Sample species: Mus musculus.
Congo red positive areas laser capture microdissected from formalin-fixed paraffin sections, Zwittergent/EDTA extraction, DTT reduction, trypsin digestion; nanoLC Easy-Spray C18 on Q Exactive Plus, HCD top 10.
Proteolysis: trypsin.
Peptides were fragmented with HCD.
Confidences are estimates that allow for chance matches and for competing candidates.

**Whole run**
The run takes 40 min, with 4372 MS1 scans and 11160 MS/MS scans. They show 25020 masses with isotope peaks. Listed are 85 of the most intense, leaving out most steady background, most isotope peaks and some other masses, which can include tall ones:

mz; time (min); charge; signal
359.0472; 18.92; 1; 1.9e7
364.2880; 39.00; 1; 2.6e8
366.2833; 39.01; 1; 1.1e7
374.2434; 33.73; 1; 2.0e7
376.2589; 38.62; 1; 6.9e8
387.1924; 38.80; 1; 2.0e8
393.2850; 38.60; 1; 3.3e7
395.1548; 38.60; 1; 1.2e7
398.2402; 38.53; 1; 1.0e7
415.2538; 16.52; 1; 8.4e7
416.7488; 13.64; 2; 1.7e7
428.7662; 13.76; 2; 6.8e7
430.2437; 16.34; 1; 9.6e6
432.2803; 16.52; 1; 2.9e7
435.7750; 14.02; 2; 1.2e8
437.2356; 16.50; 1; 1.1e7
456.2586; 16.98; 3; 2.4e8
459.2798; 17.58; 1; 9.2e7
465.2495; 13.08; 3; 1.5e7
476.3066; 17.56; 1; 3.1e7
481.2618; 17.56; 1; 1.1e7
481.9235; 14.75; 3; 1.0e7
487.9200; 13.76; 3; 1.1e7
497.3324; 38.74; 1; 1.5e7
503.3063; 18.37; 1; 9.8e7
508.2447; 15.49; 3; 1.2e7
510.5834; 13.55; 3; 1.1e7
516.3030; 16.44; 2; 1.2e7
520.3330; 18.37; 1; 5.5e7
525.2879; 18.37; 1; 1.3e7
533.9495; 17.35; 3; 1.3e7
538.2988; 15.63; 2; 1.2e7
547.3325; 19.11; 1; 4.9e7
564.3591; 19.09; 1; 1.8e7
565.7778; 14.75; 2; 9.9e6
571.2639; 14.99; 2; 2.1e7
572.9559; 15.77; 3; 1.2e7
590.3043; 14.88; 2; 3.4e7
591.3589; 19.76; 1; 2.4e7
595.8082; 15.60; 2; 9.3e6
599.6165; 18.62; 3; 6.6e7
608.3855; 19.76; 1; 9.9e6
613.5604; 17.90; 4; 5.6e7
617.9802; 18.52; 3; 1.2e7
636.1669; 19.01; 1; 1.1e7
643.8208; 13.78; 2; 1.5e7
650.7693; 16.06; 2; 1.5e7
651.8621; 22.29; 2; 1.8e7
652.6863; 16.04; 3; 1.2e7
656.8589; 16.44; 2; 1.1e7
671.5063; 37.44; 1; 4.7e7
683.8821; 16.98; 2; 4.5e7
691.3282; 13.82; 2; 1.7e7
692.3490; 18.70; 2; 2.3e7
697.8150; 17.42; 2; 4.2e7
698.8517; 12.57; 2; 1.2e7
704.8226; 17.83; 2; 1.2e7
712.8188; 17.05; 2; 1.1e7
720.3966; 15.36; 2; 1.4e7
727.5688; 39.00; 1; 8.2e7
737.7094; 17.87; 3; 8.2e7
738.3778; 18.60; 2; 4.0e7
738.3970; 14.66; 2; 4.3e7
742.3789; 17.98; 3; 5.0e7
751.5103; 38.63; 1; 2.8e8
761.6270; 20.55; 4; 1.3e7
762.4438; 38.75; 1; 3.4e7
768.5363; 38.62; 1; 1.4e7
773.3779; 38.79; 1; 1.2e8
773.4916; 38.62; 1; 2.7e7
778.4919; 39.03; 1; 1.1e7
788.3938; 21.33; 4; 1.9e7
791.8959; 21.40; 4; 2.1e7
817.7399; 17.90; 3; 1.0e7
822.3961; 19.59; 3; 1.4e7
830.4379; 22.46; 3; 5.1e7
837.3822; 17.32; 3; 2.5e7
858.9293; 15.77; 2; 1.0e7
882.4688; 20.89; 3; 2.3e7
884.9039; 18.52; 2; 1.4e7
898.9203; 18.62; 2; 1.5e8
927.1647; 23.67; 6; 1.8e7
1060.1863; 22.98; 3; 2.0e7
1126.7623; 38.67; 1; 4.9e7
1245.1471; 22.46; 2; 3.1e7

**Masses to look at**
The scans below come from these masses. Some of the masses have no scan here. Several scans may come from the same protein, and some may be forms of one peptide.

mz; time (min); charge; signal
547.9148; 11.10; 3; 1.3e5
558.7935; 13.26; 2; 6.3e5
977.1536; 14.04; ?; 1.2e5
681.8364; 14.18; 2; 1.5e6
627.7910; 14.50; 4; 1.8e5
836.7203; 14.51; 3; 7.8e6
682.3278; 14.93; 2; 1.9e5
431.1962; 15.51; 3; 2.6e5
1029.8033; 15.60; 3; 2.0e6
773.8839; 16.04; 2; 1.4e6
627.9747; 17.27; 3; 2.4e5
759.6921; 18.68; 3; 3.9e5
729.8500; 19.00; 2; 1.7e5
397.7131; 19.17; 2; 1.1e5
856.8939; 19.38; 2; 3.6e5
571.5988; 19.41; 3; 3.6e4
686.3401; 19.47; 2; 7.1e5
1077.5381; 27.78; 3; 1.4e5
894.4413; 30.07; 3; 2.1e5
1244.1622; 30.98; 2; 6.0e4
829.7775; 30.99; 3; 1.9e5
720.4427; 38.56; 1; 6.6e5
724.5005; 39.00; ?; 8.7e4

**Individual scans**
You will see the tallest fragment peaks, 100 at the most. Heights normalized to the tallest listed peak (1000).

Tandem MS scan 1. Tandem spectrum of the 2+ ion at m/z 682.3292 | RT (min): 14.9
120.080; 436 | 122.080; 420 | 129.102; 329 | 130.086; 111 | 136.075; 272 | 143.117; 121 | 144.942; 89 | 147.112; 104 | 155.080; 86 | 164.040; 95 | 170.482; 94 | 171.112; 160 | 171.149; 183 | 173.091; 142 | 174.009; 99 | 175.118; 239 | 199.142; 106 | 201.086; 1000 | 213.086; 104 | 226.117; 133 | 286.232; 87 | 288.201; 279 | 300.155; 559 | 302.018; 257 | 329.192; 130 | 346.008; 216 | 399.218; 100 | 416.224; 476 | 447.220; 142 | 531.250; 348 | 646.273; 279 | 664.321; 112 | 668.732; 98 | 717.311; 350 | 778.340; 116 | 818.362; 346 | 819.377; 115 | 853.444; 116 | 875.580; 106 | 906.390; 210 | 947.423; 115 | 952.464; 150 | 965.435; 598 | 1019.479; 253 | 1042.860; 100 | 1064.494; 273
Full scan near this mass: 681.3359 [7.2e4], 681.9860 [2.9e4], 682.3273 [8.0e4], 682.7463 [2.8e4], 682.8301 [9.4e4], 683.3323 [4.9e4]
Candidates, best first:
1. VAIDFTASN(+0.98)GDPR 0.80
Fragment assignments: Imm-F at 120.080; a2+ at 143.117; b2+ at 171.112; y1+ at 175.118; AID internal at 300.155; b4+ at 399.218; AIDF internal at 447.220; y6+ at 646.273; y7+ at 717.311; y8+ at 818.362; y9-H2O+ at 947.423; y9+ at 965.435

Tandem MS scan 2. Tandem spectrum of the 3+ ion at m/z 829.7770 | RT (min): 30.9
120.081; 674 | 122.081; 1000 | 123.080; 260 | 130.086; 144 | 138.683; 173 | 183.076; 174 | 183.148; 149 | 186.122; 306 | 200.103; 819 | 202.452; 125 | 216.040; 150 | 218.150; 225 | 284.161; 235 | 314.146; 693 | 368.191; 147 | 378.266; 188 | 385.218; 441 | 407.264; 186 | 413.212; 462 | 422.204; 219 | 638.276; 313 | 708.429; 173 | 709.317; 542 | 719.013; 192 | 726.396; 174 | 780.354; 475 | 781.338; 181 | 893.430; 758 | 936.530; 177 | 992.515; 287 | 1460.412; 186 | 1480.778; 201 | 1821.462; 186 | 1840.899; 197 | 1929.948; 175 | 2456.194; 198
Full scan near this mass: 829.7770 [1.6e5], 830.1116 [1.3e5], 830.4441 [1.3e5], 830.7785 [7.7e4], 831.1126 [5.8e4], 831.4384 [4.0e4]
Candidates, best first:
1. AQNVPLPVSTLVEFVIAATDCTAK 0.90
Fragment assignments: Imm-F at 120.081; y1-NH3+ at 130.086; b2-NH3+ at 183.076; b2+ at 200.103; y2+ at 218.150; PVS internal at 284.161; b3+ at 314.146; a4+ at 385.218; VPLP internal at 407.264; b4+ at 413.212; y4+ at 422.204; y6+ at 638.276; y7+ at 709.317; y8+ at 780.354; y9+ at 893.430; y10+ at 992.515; y14+ at 1480.778

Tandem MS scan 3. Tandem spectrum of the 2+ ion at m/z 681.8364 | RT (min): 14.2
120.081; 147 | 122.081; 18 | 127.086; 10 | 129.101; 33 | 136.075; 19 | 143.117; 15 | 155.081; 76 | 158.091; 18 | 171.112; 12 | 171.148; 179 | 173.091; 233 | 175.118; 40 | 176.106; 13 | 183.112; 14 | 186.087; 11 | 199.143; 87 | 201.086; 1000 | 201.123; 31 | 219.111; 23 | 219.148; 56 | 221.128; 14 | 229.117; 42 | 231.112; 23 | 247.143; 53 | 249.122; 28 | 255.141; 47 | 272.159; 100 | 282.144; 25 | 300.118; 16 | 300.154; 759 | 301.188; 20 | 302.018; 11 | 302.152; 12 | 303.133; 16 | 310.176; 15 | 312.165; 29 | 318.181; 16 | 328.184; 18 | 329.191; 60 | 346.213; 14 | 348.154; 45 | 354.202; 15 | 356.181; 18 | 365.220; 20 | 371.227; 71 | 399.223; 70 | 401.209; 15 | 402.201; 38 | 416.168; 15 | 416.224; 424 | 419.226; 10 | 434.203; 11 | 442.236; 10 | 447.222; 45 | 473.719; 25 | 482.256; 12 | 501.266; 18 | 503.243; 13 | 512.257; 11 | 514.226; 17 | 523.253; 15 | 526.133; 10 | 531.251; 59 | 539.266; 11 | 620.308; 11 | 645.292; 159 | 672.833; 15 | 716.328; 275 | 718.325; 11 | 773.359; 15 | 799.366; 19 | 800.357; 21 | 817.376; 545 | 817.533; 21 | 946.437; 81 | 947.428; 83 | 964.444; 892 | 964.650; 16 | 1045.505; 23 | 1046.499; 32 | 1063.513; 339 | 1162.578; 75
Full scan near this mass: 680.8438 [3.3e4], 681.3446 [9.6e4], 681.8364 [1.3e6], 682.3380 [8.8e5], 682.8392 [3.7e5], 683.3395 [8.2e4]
Candidates, best first:
1. VAIDFTASNGDPR 0.80
2. VAIDFTASNDGPR 0.15
Fragment assignments (first sequence): Imm-F at 120.081; a2+ at 143.117; y1-NH3+ at 158.091; b2+ at 171.112; y1+ at 175.118; y2-NH3+ at 255.141; AID internal at 300.154; a4+ at 371.227; b4+ at 399.223; AIDF internal at 447.222; y9-H2O++ at 473.719; y6+ at 645.292; parent-H2O++ at 672.833; y7+ at 716.328; y8-H2O+ at 799.366; y8-NH3+ at 800.357; y8+ at 817.376; y9-H2O+ at 946.437; y9+ at 964.444

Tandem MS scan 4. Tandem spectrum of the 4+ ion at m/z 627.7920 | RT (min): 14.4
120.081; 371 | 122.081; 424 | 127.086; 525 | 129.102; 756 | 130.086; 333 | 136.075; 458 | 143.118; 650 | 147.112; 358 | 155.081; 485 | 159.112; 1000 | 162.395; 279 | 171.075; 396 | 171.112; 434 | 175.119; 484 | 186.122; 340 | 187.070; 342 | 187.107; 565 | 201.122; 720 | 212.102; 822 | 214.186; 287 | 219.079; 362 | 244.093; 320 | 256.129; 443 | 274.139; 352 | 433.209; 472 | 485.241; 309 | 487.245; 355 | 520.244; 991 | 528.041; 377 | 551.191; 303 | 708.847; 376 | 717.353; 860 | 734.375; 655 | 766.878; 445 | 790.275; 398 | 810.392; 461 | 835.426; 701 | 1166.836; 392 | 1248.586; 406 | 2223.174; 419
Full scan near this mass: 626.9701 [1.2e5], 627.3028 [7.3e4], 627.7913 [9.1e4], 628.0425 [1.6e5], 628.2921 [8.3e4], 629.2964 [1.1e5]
Candidates, best first:
1. MSGECAPNVSVSVSTSHTTISGGGSR 0.90
Fragment assignments: y1+ at 175.119; b2+ at 219.079; SVS-H2O internal at 256.129; SVS internal at 274.139; y5+ at 433.209; y6+ at 520.244; y15-NH3++ at 708.847; y15++ at 717.353; y8+ at 734.375; y16++ at 766.878; b8+ at 790.275; y17++ at 810.392; y9+ at 835.426

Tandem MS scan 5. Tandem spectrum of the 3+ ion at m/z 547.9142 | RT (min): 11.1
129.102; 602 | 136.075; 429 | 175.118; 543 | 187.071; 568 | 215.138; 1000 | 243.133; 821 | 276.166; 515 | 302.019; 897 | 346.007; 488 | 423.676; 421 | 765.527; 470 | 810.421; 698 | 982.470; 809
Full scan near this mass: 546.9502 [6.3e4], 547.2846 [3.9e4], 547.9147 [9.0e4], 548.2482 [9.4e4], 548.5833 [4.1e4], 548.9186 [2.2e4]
Candidates, best first:
1. LEDACQGDSGGPHVTR 0.90
Fragment assignments: y1+ at 175.118; DA internal at 187.071; a2+ at 215.138; b2+ at 243.133; y2+ at 276.166; y8+ at 810.421; y10+ at 982.470

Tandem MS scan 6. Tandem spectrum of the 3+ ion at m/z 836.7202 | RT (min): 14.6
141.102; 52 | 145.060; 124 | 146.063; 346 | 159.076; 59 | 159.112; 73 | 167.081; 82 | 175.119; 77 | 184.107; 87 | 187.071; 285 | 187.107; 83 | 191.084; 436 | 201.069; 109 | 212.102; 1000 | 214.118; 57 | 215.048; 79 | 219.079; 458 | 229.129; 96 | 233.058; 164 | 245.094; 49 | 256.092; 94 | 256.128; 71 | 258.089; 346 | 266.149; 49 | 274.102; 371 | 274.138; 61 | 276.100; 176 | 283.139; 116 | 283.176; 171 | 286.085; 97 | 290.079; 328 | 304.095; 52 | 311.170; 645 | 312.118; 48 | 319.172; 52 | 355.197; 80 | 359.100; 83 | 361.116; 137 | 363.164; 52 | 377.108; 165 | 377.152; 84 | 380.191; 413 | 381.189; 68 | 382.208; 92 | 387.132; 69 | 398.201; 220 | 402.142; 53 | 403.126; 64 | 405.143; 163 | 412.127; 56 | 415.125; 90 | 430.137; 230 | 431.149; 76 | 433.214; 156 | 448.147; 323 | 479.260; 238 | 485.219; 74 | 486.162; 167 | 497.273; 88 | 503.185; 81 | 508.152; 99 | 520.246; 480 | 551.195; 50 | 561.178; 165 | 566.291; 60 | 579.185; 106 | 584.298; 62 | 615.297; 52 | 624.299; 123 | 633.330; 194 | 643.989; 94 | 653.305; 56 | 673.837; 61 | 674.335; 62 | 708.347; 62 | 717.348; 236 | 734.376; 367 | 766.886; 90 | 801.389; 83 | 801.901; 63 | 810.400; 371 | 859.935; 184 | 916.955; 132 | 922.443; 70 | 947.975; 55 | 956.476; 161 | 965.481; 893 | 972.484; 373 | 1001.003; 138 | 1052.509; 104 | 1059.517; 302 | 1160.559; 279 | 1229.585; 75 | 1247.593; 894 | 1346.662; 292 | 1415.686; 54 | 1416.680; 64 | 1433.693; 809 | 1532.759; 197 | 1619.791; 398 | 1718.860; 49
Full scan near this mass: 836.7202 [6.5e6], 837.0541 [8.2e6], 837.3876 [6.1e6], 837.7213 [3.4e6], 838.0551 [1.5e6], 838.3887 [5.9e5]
Same neutral mass as scan 4, in a different charge state and at about the same time. Recurring here: scan 4's b2+, y1+, y5+, y6+, y8+, y15++, y16++ and y17++.
Candidates, best first:
1. MSGECAPNVSVSVSTSHTTISGGGSR 0.99
Fragment assignments: SG internal at 145.060; GE-CO internal at 159.076; VS-CO internal at 159.112; y1+ at 175.119; PN-CO internal at 184.107; GE internal at 187.071; VS internal at 187.107; a2+ at 191.084; b2-H2O+ at 201.069; PN internal at 212.102; NV internal at 214.118; EC-H2O internal at 215.048; b2+ at 219.079; EC internal at 233.058; SGE-H2O internal at 256.092; SVS-H2O internal at 256.128; b3-H2O+ at 258.089; SGE internal at 274.102; SVS internal at 274.138; b3+ at 276.100; APN internal at 283.139; ECA-H2O internal at 286.085; GEC internal at 290.079; ECA internal at 304.095; PNV internal at 311.170; y3+ at 319.172; GECA internal at 361.116; SGEC internal at 377.108; APNV internal at 382.208; b4-H2O+ at 387.132; PNVS internal at 398.201; b4+ at 405.143; y5+ at 433.214; PNVSV internal at 497.273; b5+ at 508.152; y6+ at 520.246; a6+ at 551.195; b6-H2O+ at 561.178; b6+ at 579.185; PNVSVS internal at 584.298; y13-H2O++ at 615.297; y13++ at 624.299; y7+ at 633.330; y14++ at 673.837; y14++ isotope at 674.335; y15-H2O++ at 708.347; y15++ at 717.348; y8+ at 734.376; y16++ at 766.886; y17-H2O++ at 801.389; y17++ at 810.400; y18++ at 859.935; y19++ at 916.955; y20-H2O++ at 956.476; y20++ at 965.481; y10+ at 972.484; y21++ at 1001.003; y22++ at 1052.509; y11+ at 1059.517; y12+ at 1160.559; y13-H2O+ at 1229.585; y13+ at 1247.593; y14+ at 1346.662; y15-H2O+ at 1415.686; y15-H2O+ isotope at 1416.680; y15+ at 1433.693; y16+ at 1532.759; y17+ at 1619.791; y18+ at 1718.860

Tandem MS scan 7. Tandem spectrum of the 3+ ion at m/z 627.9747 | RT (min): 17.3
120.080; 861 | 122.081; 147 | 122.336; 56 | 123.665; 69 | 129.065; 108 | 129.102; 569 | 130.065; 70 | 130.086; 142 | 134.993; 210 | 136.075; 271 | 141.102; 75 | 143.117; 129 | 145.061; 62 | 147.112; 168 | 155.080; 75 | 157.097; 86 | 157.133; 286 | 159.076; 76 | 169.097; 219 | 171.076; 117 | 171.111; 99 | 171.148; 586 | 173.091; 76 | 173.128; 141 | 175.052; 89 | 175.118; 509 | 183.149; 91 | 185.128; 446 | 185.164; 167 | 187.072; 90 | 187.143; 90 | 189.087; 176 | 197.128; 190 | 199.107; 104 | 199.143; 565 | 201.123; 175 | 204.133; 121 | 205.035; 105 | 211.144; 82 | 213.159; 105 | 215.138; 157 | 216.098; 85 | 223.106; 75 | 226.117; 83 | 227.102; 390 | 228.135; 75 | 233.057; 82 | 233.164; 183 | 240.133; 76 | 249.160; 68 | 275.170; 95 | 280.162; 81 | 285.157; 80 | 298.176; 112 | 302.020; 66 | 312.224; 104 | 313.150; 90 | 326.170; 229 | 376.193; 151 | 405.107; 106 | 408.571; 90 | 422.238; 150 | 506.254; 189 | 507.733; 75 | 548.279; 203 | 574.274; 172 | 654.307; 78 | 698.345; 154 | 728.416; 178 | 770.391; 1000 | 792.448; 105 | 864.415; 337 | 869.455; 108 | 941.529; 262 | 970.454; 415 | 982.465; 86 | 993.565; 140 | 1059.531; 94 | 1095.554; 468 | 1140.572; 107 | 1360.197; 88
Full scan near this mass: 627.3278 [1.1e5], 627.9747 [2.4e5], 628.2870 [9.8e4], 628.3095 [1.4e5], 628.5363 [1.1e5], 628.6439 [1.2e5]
Candidates, best first:
1. VVIACEGDPEVPVHFDR 0.90
Fragment assignments: Imm-F at 120.080; a2+ at 171.148; y1+ at 175.118; b2+ at 199.143; b3+ at 312.224; PEV internal at 326.170; CEGD internal at 405.107; y9++ at 548.279; y4+ at 574.274; y6+ at 770.391; y7+ at 869.455; y9+ at 1095.554

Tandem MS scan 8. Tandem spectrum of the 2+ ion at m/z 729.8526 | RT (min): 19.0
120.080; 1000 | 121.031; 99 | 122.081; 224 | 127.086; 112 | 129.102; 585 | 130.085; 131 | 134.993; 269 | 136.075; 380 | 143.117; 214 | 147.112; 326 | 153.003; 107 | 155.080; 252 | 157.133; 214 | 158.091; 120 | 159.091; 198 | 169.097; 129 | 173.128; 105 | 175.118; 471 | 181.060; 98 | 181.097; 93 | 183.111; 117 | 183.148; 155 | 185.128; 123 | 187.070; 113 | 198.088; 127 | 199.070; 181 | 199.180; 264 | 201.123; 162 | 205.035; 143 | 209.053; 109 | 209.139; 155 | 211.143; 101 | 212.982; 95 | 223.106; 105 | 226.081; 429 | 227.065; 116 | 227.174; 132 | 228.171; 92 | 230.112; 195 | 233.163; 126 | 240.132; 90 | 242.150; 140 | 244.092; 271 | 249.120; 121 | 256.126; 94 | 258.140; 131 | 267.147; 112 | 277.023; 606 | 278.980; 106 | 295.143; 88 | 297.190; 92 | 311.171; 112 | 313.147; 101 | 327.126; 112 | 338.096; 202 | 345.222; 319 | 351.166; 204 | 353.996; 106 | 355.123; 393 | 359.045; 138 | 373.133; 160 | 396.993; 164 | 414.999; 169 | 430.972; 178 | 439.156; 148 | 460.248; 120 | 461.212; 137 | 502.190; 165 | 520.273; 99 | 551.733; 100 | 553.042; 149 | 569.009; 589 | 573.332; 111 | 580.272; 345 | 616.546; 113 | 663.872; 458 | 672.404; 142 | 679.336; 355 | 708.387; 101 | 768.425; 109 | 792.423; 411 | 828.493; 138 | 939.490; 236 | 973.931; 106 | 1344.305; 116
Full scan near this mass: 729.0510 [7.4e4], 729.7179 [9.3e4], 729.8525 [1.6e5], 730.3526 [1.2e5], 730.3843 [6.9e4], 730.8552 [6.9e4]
Candidates, best first:
1. ENEFFIVTQTCK 0.99
Fragment assignments: Imm-F at 120.080; y1-H2O+ at 129.102; y1-NH3+ at 130.085; y1+ at 147.112; b2-H2O+ at 226.081; b2-NH3+ at 227.065; b2+ at 244.092; y3+ at 351.166; b3-H2O+ at 355.123; b3+ at 373.133; y4-H2O+ at 461.212; b4-H2O+ at 502.190; y5+ at 580.272; y6+ at 679.336; y7+ at 792.423; y8+ at 939.490

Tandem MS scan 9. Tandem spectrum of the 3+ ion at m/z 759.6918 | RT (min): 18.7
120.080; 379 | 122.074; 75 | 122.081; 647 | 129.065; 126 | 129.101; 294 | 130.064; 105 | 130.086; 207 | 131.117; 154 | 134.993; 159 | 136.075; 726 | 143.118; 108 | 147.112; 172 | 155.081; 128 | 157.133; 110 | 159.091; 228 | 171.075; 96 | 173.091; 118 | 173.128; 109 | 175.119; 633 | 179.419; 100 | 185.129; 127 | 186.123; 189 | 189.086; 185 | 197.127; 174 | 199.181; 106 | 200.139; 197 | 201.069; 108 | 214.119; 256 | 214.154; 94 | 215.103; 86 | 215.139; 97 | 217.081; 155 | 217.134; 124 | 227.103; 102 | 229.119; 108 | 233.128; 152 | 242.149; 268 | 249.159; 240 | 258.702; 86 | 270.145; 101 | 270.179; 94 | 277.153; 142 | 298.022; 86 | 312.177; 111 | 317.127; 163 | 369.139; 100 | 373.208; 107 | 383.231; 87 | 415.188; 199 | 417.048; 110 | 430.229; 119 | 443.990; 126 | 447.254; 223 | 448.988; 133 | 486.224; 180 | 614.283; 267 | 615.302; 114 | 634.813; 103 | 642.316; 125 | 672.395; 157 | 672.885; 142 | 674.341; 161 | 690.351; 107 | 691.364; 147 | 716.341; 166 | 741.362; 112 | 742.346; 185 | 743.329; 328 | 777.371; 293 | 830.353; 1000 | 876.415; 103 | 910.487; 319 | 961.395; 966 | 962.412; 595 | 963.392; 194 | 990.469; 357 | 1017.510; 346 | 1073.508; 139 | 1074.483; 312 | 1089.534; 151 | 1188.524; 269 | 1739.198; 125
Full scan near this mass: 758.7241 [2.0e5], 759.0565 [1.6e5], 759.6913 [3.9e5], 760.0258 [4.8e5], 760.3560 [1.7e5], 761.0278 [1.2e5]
Candidates, best first:
1. YPTALQCVNVNIMSEQACHR 0.99
Fragment assignments: Imm-Y at 136.075; y1+ at 175.119; a2+ at 233.128; PTA internal at 270.145; y2+ at 312.177; CVN internal at 317.127; PTAL internal at 383.231; y3+ at 415.188; y4+ at 486.224; y5+ at 614.283; b6+ at 674.341; y13-NH3++ at 742.346; y6+ at 743.329; b7+ at 777.371; y7+ at 830.353; b8+ at 876.415; y8+ at 961.395; b9+ at 990.469; y9+ at 1074.483; b10+ at 1089.534; y10+ at 1188.524

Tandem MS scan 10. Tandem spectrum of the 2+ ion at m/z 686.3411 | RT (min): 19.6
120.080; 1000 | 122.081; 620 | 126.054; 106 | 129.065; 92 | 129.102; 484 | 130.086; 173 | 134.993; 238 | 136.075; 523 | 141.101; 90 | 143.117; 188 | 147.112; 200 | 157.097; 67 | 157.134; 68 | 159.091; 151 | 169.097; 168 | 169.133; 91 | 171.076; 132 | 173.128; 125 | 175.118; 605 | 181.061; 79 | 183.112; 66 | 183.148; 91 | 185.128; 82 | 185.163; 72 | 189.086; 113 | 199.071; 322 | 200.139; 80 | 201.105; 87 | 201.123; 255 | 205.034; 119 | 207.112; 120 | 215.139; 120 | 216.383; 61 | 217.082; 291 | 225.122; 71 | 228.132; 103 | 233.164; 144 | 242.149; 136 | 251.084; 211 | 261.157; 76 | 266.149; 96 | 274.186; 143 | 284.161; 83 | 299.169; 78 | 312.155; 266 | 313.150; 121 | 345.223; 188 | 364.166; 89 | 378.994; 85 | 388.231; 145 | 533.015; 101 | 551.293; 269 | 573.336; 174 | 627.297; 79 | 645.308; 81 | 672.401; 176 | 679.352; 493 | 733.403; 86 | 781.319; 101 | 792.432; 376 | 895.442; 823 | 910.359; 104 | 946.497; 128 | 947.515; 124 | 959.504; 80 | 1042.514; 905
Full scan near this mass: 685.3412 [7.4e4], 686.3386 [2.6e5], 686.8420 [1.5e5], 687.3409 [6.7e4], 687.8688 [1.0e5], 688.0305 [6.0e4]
Candidates, best first:
1. ESIFCIQYNVR 0.99
Fragment assignments: Imm-F at 120.080; Imm-Y at 136.075; SI-CO internal at 173.128; y1+ at 175.118; SI-H2O internal at 183.112; a2+ at 189.086; b2-H2O+ at 199.071; SI internal at 201.123; b2+ at 217.082; IQ internal at 242.149; FC internal at 251.084; y2+ at 274.186; b3-H2O+ at 312.155; IFC internal at 364.166; y3+ at 388.231; y4+ at 551.293; y5+ at 679.352; y6+ at 792.432; y7+ at 895.442; y8+ at 1042.514

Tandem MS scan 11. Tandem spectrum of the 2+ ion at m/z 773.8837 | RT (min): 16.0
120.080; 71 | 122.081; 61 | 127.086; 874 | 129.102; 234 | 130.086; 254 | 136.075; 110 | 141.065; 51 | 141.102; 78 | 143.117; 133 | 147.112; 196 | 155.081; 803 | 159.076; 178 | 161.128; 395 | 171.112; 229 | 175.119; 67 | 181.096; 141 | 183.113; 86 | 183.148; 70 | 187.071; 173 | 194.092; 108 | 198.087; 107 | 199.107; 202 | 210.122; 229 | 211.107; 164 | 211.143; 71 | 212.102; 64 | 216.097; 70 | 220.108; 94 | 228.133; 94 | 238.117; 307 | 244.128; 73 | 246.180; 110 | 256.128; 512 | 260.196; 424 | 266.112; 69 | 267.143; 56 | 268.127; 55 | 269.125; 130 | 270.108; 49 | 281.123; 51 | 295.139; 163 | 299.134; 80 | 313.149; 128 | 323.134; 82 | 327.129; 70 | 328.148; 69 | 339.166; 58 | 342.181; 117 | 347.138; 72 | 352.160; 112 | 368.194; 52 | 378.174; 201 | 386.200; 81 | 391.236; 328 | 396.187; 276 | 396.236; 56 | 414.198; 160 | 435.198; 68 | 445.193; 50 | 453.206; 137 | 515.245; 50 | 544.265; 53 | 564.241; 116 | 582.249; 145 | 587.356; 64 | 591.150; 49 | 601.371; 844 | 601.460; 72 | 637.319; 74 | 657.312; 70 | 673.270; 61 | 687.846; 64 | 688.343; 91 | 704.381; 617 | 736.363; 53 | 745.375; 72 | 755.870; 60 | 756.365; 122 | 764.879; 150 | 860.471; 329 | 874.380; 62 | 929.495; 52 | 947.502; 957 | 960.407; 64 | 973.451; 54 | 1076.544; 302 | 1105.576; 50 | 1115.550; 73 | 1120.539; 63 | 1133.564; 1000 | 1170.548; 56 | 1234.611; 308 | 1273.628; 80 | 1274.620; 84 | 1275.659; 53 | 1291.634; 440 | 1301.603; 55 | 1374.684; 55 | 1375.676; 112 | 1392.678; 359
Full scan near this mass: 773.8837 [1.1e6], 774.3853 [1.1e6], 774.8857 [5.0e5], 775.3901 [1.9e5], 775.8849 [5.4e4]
Candidates, best first:
1. GPTSQESQLNAMKR 0.98
Fragment assignments: a2+ at 127.086; b2+ at 155.081; y1+ at 175.119; a3+ at 228.133; b3-H2O+ at 238.117; b3+ at 256.128; PTSQ internal at 414.198; b5-H2O+ at 453.206; b6-H2O+ at 582.249; y11-H2O++ at 637.319; y12-H2O++ at 687.846; y12-H2O++ isotope at 688.343; y13-H2O++ at 736.363; y13++ at 745.375; parent-H2O++ at 764.879; y7+ at 860.471; y8-H2O+ at 929.495; y8+ at 947.502; y9+ at 1076.544; y11-H2O+ at 1273.628; y11+ at 1291.634; y12+ at 1392.678

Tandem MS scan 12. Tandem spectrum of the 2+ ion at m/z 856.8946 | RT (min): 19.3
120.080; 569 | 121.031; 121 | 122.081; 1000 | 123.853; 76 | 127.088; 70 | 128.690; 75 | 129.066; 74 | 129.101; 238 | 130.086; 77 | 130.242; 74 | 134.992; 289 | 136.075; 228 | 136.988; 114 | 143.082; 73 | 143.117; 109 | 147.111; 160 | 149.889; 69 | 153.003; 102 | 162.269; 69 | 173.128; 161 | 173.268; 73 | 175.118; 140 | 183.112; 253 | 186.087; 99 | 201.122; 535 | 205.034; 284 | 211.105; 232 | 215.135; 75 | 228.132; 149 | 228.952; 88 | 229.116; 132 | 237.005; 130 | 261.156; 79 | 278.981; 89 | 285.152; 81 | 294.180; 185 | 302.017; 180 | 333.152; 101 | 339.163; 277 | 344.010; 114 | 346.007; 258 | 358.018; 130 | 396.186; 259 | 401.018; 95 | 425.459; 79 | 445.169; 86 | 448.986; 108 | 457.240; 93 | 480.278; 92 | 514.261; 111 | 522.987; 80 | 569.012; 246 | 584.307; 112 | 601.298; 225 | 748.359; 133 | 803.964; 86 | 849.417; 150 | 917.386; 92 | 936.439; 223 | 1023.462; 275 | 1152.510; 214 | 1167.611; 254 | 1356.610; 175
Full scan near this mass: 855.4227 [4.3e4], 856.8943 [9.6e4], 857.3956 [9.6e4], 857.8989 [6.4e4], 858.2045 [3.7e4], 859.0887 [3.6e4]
Candidates, best first:
1. EVQGFESSTFSGYFK 0.99
Fragment assignments: Imm-F at 120.080; y1-H2O+ at 129.101; y1-NH3+ at 130.086; Imm-Y at 136.075; y1+ at 147.111; QG internal at 186.087; a2+ at 201.122; b2-H2O+ at 211.105; VQ internal at 228.132; b2+ at 229.116; VQG internal at 285.152; y2+ at 294.180; QGF internal at 333.152; b3-H2O+ at 339.163; b4-H2O+ at 396.186; y3+ at 457.240; y4+ at 514.261; y5+ at 601.298; y6+ at 748.359; y8+ at 936.439; y9+ at 1023.462; y10+ at 1152.510; y12+ at 1356.610

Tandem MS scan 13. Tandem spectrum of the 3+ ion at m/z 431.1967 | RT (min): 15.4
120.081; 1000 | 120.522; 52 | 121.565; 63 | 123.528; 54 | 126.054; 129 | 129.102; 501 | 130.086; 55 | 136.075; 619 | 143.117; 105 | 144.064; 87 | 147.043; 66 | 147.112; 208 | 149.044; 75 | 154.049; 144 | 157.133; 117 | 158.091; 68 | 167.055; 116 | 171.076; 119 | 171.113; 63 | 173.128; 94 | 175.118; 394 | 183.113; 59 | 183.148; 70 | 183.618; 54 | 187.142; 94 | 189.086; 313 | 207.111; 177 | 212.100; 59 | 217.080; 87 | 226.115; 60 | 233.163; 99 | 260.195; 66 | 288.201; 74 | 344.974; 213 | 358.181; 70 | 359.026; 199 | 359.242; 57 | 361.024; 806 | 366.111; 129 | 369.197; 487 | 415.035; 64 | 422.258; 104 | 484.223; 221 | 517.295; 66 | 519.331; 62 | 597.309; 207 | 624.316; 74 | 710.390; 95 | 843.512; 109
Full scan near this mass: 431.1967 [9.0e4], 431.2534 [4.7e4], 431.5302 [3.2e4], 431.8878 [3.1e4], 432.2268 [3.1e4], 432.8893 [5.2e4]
Candidates, best first:
1. SEDCFILDHGR 0.99
Fragment assignments: Imm-F at 120.081; y1-NH3+ at 158.091; y1+ at 175.118; a2+ at 189.086; b2+ at 217.080; DCF internal at 366.111; y3+ at 369.197; y4+ at 484.223; y5+ at 597.309; y6+ at 710.390

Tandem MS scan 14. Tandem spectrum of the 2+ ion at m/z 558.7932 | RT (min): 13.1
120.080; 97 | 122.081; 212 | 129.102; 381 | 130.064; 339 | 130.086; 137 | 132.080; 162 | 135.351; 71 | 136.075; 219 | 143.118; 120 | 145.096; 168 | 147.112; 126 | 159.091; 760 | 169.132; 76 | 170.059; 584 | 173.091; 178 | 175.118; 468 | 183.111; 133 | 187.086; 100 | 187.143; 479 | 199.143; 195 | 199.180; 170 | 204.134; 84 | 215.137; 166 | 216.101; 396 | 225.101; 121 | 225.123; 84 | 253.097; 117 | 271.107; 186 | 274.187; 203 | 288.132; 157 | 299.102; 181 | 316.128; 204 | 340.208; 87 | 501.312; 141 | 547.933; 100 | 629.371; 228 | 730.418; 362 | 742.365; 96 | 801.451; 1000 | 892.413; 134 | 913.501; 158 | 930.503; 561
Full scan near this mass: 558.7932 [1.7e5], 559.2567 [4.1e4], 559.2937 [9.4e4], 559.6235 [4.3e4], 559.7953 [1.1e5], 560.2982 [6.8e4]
Candidates, best first:
1. WEATQQVVR 0.99
Fragment assignments: AT-CO internal at 145.096; Imm-W at 159.091; AT internal at 173.091; y1+ at 175.118; VV internal at 199.143; y2+ at 274.187; a2+ at 288.132; b2+ at 316.128; y4+ at 501.312; y5+ at 629.371; y6+ at 730.418; y7+ at 801.451; y8+ at 930.503

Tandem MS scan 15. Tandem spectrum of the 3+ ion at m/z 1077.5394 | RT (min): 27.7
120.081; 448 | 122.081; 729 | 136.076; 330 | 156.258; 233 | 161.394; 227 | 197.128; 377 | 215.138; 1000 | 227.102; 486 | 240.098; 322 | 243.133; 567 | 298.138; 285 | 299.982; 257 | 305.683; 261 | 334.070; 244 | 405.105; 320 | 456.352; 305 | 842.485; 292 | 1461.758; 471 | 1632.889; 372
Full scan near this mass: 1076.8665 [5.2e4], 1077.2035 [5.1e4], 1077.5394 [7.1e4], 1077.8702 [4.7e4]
Candidates, best first:
1. ELACDDPEAEQVALLAVDYLNNHLLQGFK at M+2 0.60
Fragment assignments: Imm-F at 120.081; Imm-Y at 136.076; a2+ at 215.138; PE internal at 227.102; b2+ at 243.133; PEA internal at 298.138; CDD internal at 334.070; ACDD internal at 405.105; y7+ at 842.485; y12+ at 1461.758

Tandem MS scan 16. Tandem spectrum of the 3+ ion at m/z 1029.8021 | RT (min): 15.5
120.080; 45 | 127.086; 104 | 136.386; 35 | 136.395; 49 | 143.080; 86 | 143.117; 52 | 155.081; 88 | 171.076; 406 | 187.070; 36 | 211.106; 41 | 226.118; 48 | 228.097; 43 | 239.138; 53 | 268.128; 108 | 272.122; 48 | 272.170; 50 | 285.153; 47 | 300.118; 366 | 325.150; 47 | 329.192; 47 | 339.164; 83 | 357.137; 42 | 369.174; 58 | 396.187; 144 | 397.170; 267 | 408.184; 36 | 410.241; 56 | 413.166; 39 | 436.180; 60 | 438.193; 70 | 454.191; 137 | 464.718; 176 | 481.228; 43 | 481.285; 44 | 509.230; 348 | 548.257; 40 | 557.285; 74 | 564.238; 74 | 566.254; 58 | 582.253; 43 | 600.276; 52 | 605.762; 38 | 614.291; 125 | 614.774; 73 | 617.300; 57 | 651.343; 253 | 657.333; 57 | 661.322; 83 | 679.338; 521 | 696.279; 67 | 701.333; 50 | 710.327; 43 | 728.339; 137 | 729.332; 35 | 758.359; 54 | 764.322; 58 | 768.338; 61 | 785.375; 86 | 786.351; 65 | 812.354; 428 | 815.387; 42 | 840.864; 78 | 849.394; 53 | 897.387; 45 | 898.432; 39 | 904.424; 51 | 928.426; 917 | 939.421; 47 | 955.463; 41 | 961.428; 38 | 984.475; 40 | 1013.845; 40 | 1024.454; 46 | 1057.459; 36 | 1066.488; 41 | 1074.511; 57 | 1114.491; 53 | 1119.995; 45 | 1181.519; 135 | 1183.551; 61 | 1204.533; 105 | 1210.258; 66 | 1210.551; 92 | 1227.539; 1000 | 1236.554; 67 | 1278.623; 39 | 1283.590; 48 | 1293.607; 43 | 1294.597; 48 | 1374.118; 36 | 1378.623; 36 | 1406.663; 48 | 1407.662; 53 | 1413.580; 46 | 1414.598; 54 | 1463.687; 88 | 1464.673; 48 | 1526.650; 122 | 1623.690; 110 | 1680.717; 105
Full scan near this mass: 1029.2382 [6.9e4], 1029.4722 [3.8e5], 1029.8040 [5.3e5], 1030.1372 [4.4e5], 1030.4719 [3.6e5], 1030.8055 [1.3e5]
Candidates, best first:
1. GPP(+15.99)GP(+15.99)AGAPGP(+15.99)QGFQGNPGEP(+15.99)GEP(+15.99)GVSGPMGPR 0.25
2. GP(+15.99)PGP(+15.99)AGAP(+15.99)GPQGFQGNPGEP(+15.99)GEP(+15.99)GVSGPMGPR 0.10
Fragment assignments (first sequence): Imm-F at 120.080; a2+ at 127.086; b2+ at 155.081; b3+ at 268.128; y2+ at 272.170; b4+ at 325.150; y3+ at 329.192; b5+ at 438.193; b6+ at 509.230; y5+ at 557.285; b7+ at 566.254; y7+ at 701.333; y15++ at 728.339; y16-NH3++ at 768.338; b11+ at 904.424; b14+ at 1236.554

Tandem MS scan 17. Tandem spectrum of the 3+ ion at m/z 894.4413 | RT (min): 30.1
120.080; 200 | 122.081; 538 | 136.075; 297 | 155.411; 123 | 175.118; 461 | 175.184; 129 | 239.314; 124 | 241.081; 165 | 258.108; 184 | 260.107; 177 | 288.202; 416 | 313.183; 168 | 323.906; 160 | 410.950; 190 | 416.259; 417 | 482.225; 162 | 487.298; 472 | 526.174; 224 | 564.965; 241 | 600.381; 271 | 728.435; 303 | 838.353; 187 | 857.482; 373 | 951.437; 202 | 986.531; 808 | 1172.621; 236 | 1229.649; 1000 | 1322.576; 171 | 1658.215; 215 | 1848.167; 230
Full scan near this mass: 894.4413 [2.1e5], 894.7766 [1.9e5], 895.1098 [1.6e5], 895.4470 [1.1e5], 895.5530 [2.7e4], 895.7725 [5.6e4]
Candidates, best first:
1. YCMQLAQIQEMIGSVEEQLAQLR 0.99
Fragment assignments: Imm-Y at 136.075; y1+ at 175.118; QE internal at 258.108; MQ internal at 260.107; y2+ at 288.202; y3+ at 416.259; y4+ at 487.298; b4+ at 526.174; y5+ at 600.381; y6+ at 728.435; b7+ at 838.353; y7+ at 857.482; b8+ at 951.437; y8+ at 986.531; y10+ at 1172.621; y11+ at 1229.649; b11-NH3+ at 1322.576

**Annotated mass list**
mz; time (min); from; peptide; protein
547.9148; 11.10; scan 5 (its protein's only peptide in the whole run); LEDACQGDSGGPHVTR; F10 (rests on one peptide)
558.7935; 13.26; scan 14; WEATQQVVR; Klk14
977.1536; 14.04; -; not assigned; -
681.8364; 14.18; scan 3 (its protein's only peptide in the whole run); VAIDFTASNGDPR (uncertain); Cpne4 (or a close relative), if the peptide is right (rests on one peptide)
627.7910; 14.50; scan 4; MSGECAPNVSVSVSTSHTTISGGGSR; KRT1 of Homo sapiens (or a close relative), a contaminant
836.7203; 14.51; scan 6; MSGECAPNVSVSVSTSHTTISGGGSR; KRT1 of Homo sapiens (or a close relative), a contaminant
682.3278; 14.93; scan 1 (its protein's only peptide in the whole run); VAIDFTASN(+0.98)GDPR (uncertain); Cpne4 (or a close relative), if the peptide is right (rests on one peptide)
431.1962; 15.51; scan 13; SEDCFILDHGR; Gsn
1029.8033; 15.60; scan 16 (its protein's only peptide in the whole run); GPP(+15.99)GP(+15.99)AGAPGP(+15.99)QGFQGNPGEP(+15.99)GEP(+15.99)GVSGPMGPR (only a guess); Col2a1, if the peptide is right (rests on one peptide)
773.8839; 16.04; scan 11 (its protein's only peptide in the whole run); GPTSQESQLNAMKR; Ints12 (rests on one peptide)
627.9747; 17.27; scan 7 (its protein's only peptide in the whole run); VVIACEGDPEVPVHFDR; Rnase4 (rests on one peptide)
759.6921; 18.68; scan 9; YPTALQCVNVNIMSEQACHR; Klk14
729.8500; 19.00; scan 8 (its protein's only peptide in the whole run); ENEFFIVTQTCK; Kng1 (rests on one peptide)
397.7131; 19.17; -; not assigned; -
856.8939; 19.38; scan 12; EVQGFESSTFSGYFK; Gsn
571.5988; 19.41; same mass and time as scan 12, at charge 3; EVQGFESSTFSGYFK; Gsn
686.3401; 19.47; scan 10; ESIFCIQYNVR; Myh1 (or a close relative)
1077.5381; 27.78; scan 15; ELACDDPEAEQVALLAVDYLNNHLLQGFK at M+2 (uncertain); Ahsg, if the peptide is right
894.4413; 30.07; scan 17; YCMQLAQIQEMIGSVEEQLAQLR; Krt14 (or a close relative), a contaminant
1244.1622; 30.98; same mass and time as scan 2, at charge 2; AQNVPLPVSTLVEFVIAATDCTAK; Ahsg
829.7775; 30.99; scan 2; AQNVPLPVSTLVEFVIAATDCTAK; Ahsg
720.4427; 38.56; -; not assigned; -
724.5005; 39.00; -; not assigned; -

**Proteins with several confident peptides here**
- Scans 9 and 14: 2 peptides of Kallikrein-14 (Klk14, Q8CGR5). These scans cover residues 84-92 and 157-176 of its 250 residues.
- Scans 12 and 13: 2 peptides of Gelsolin (Gsn, P13020). These scans cover residues 146-160 and 326-336 of its 780 residues.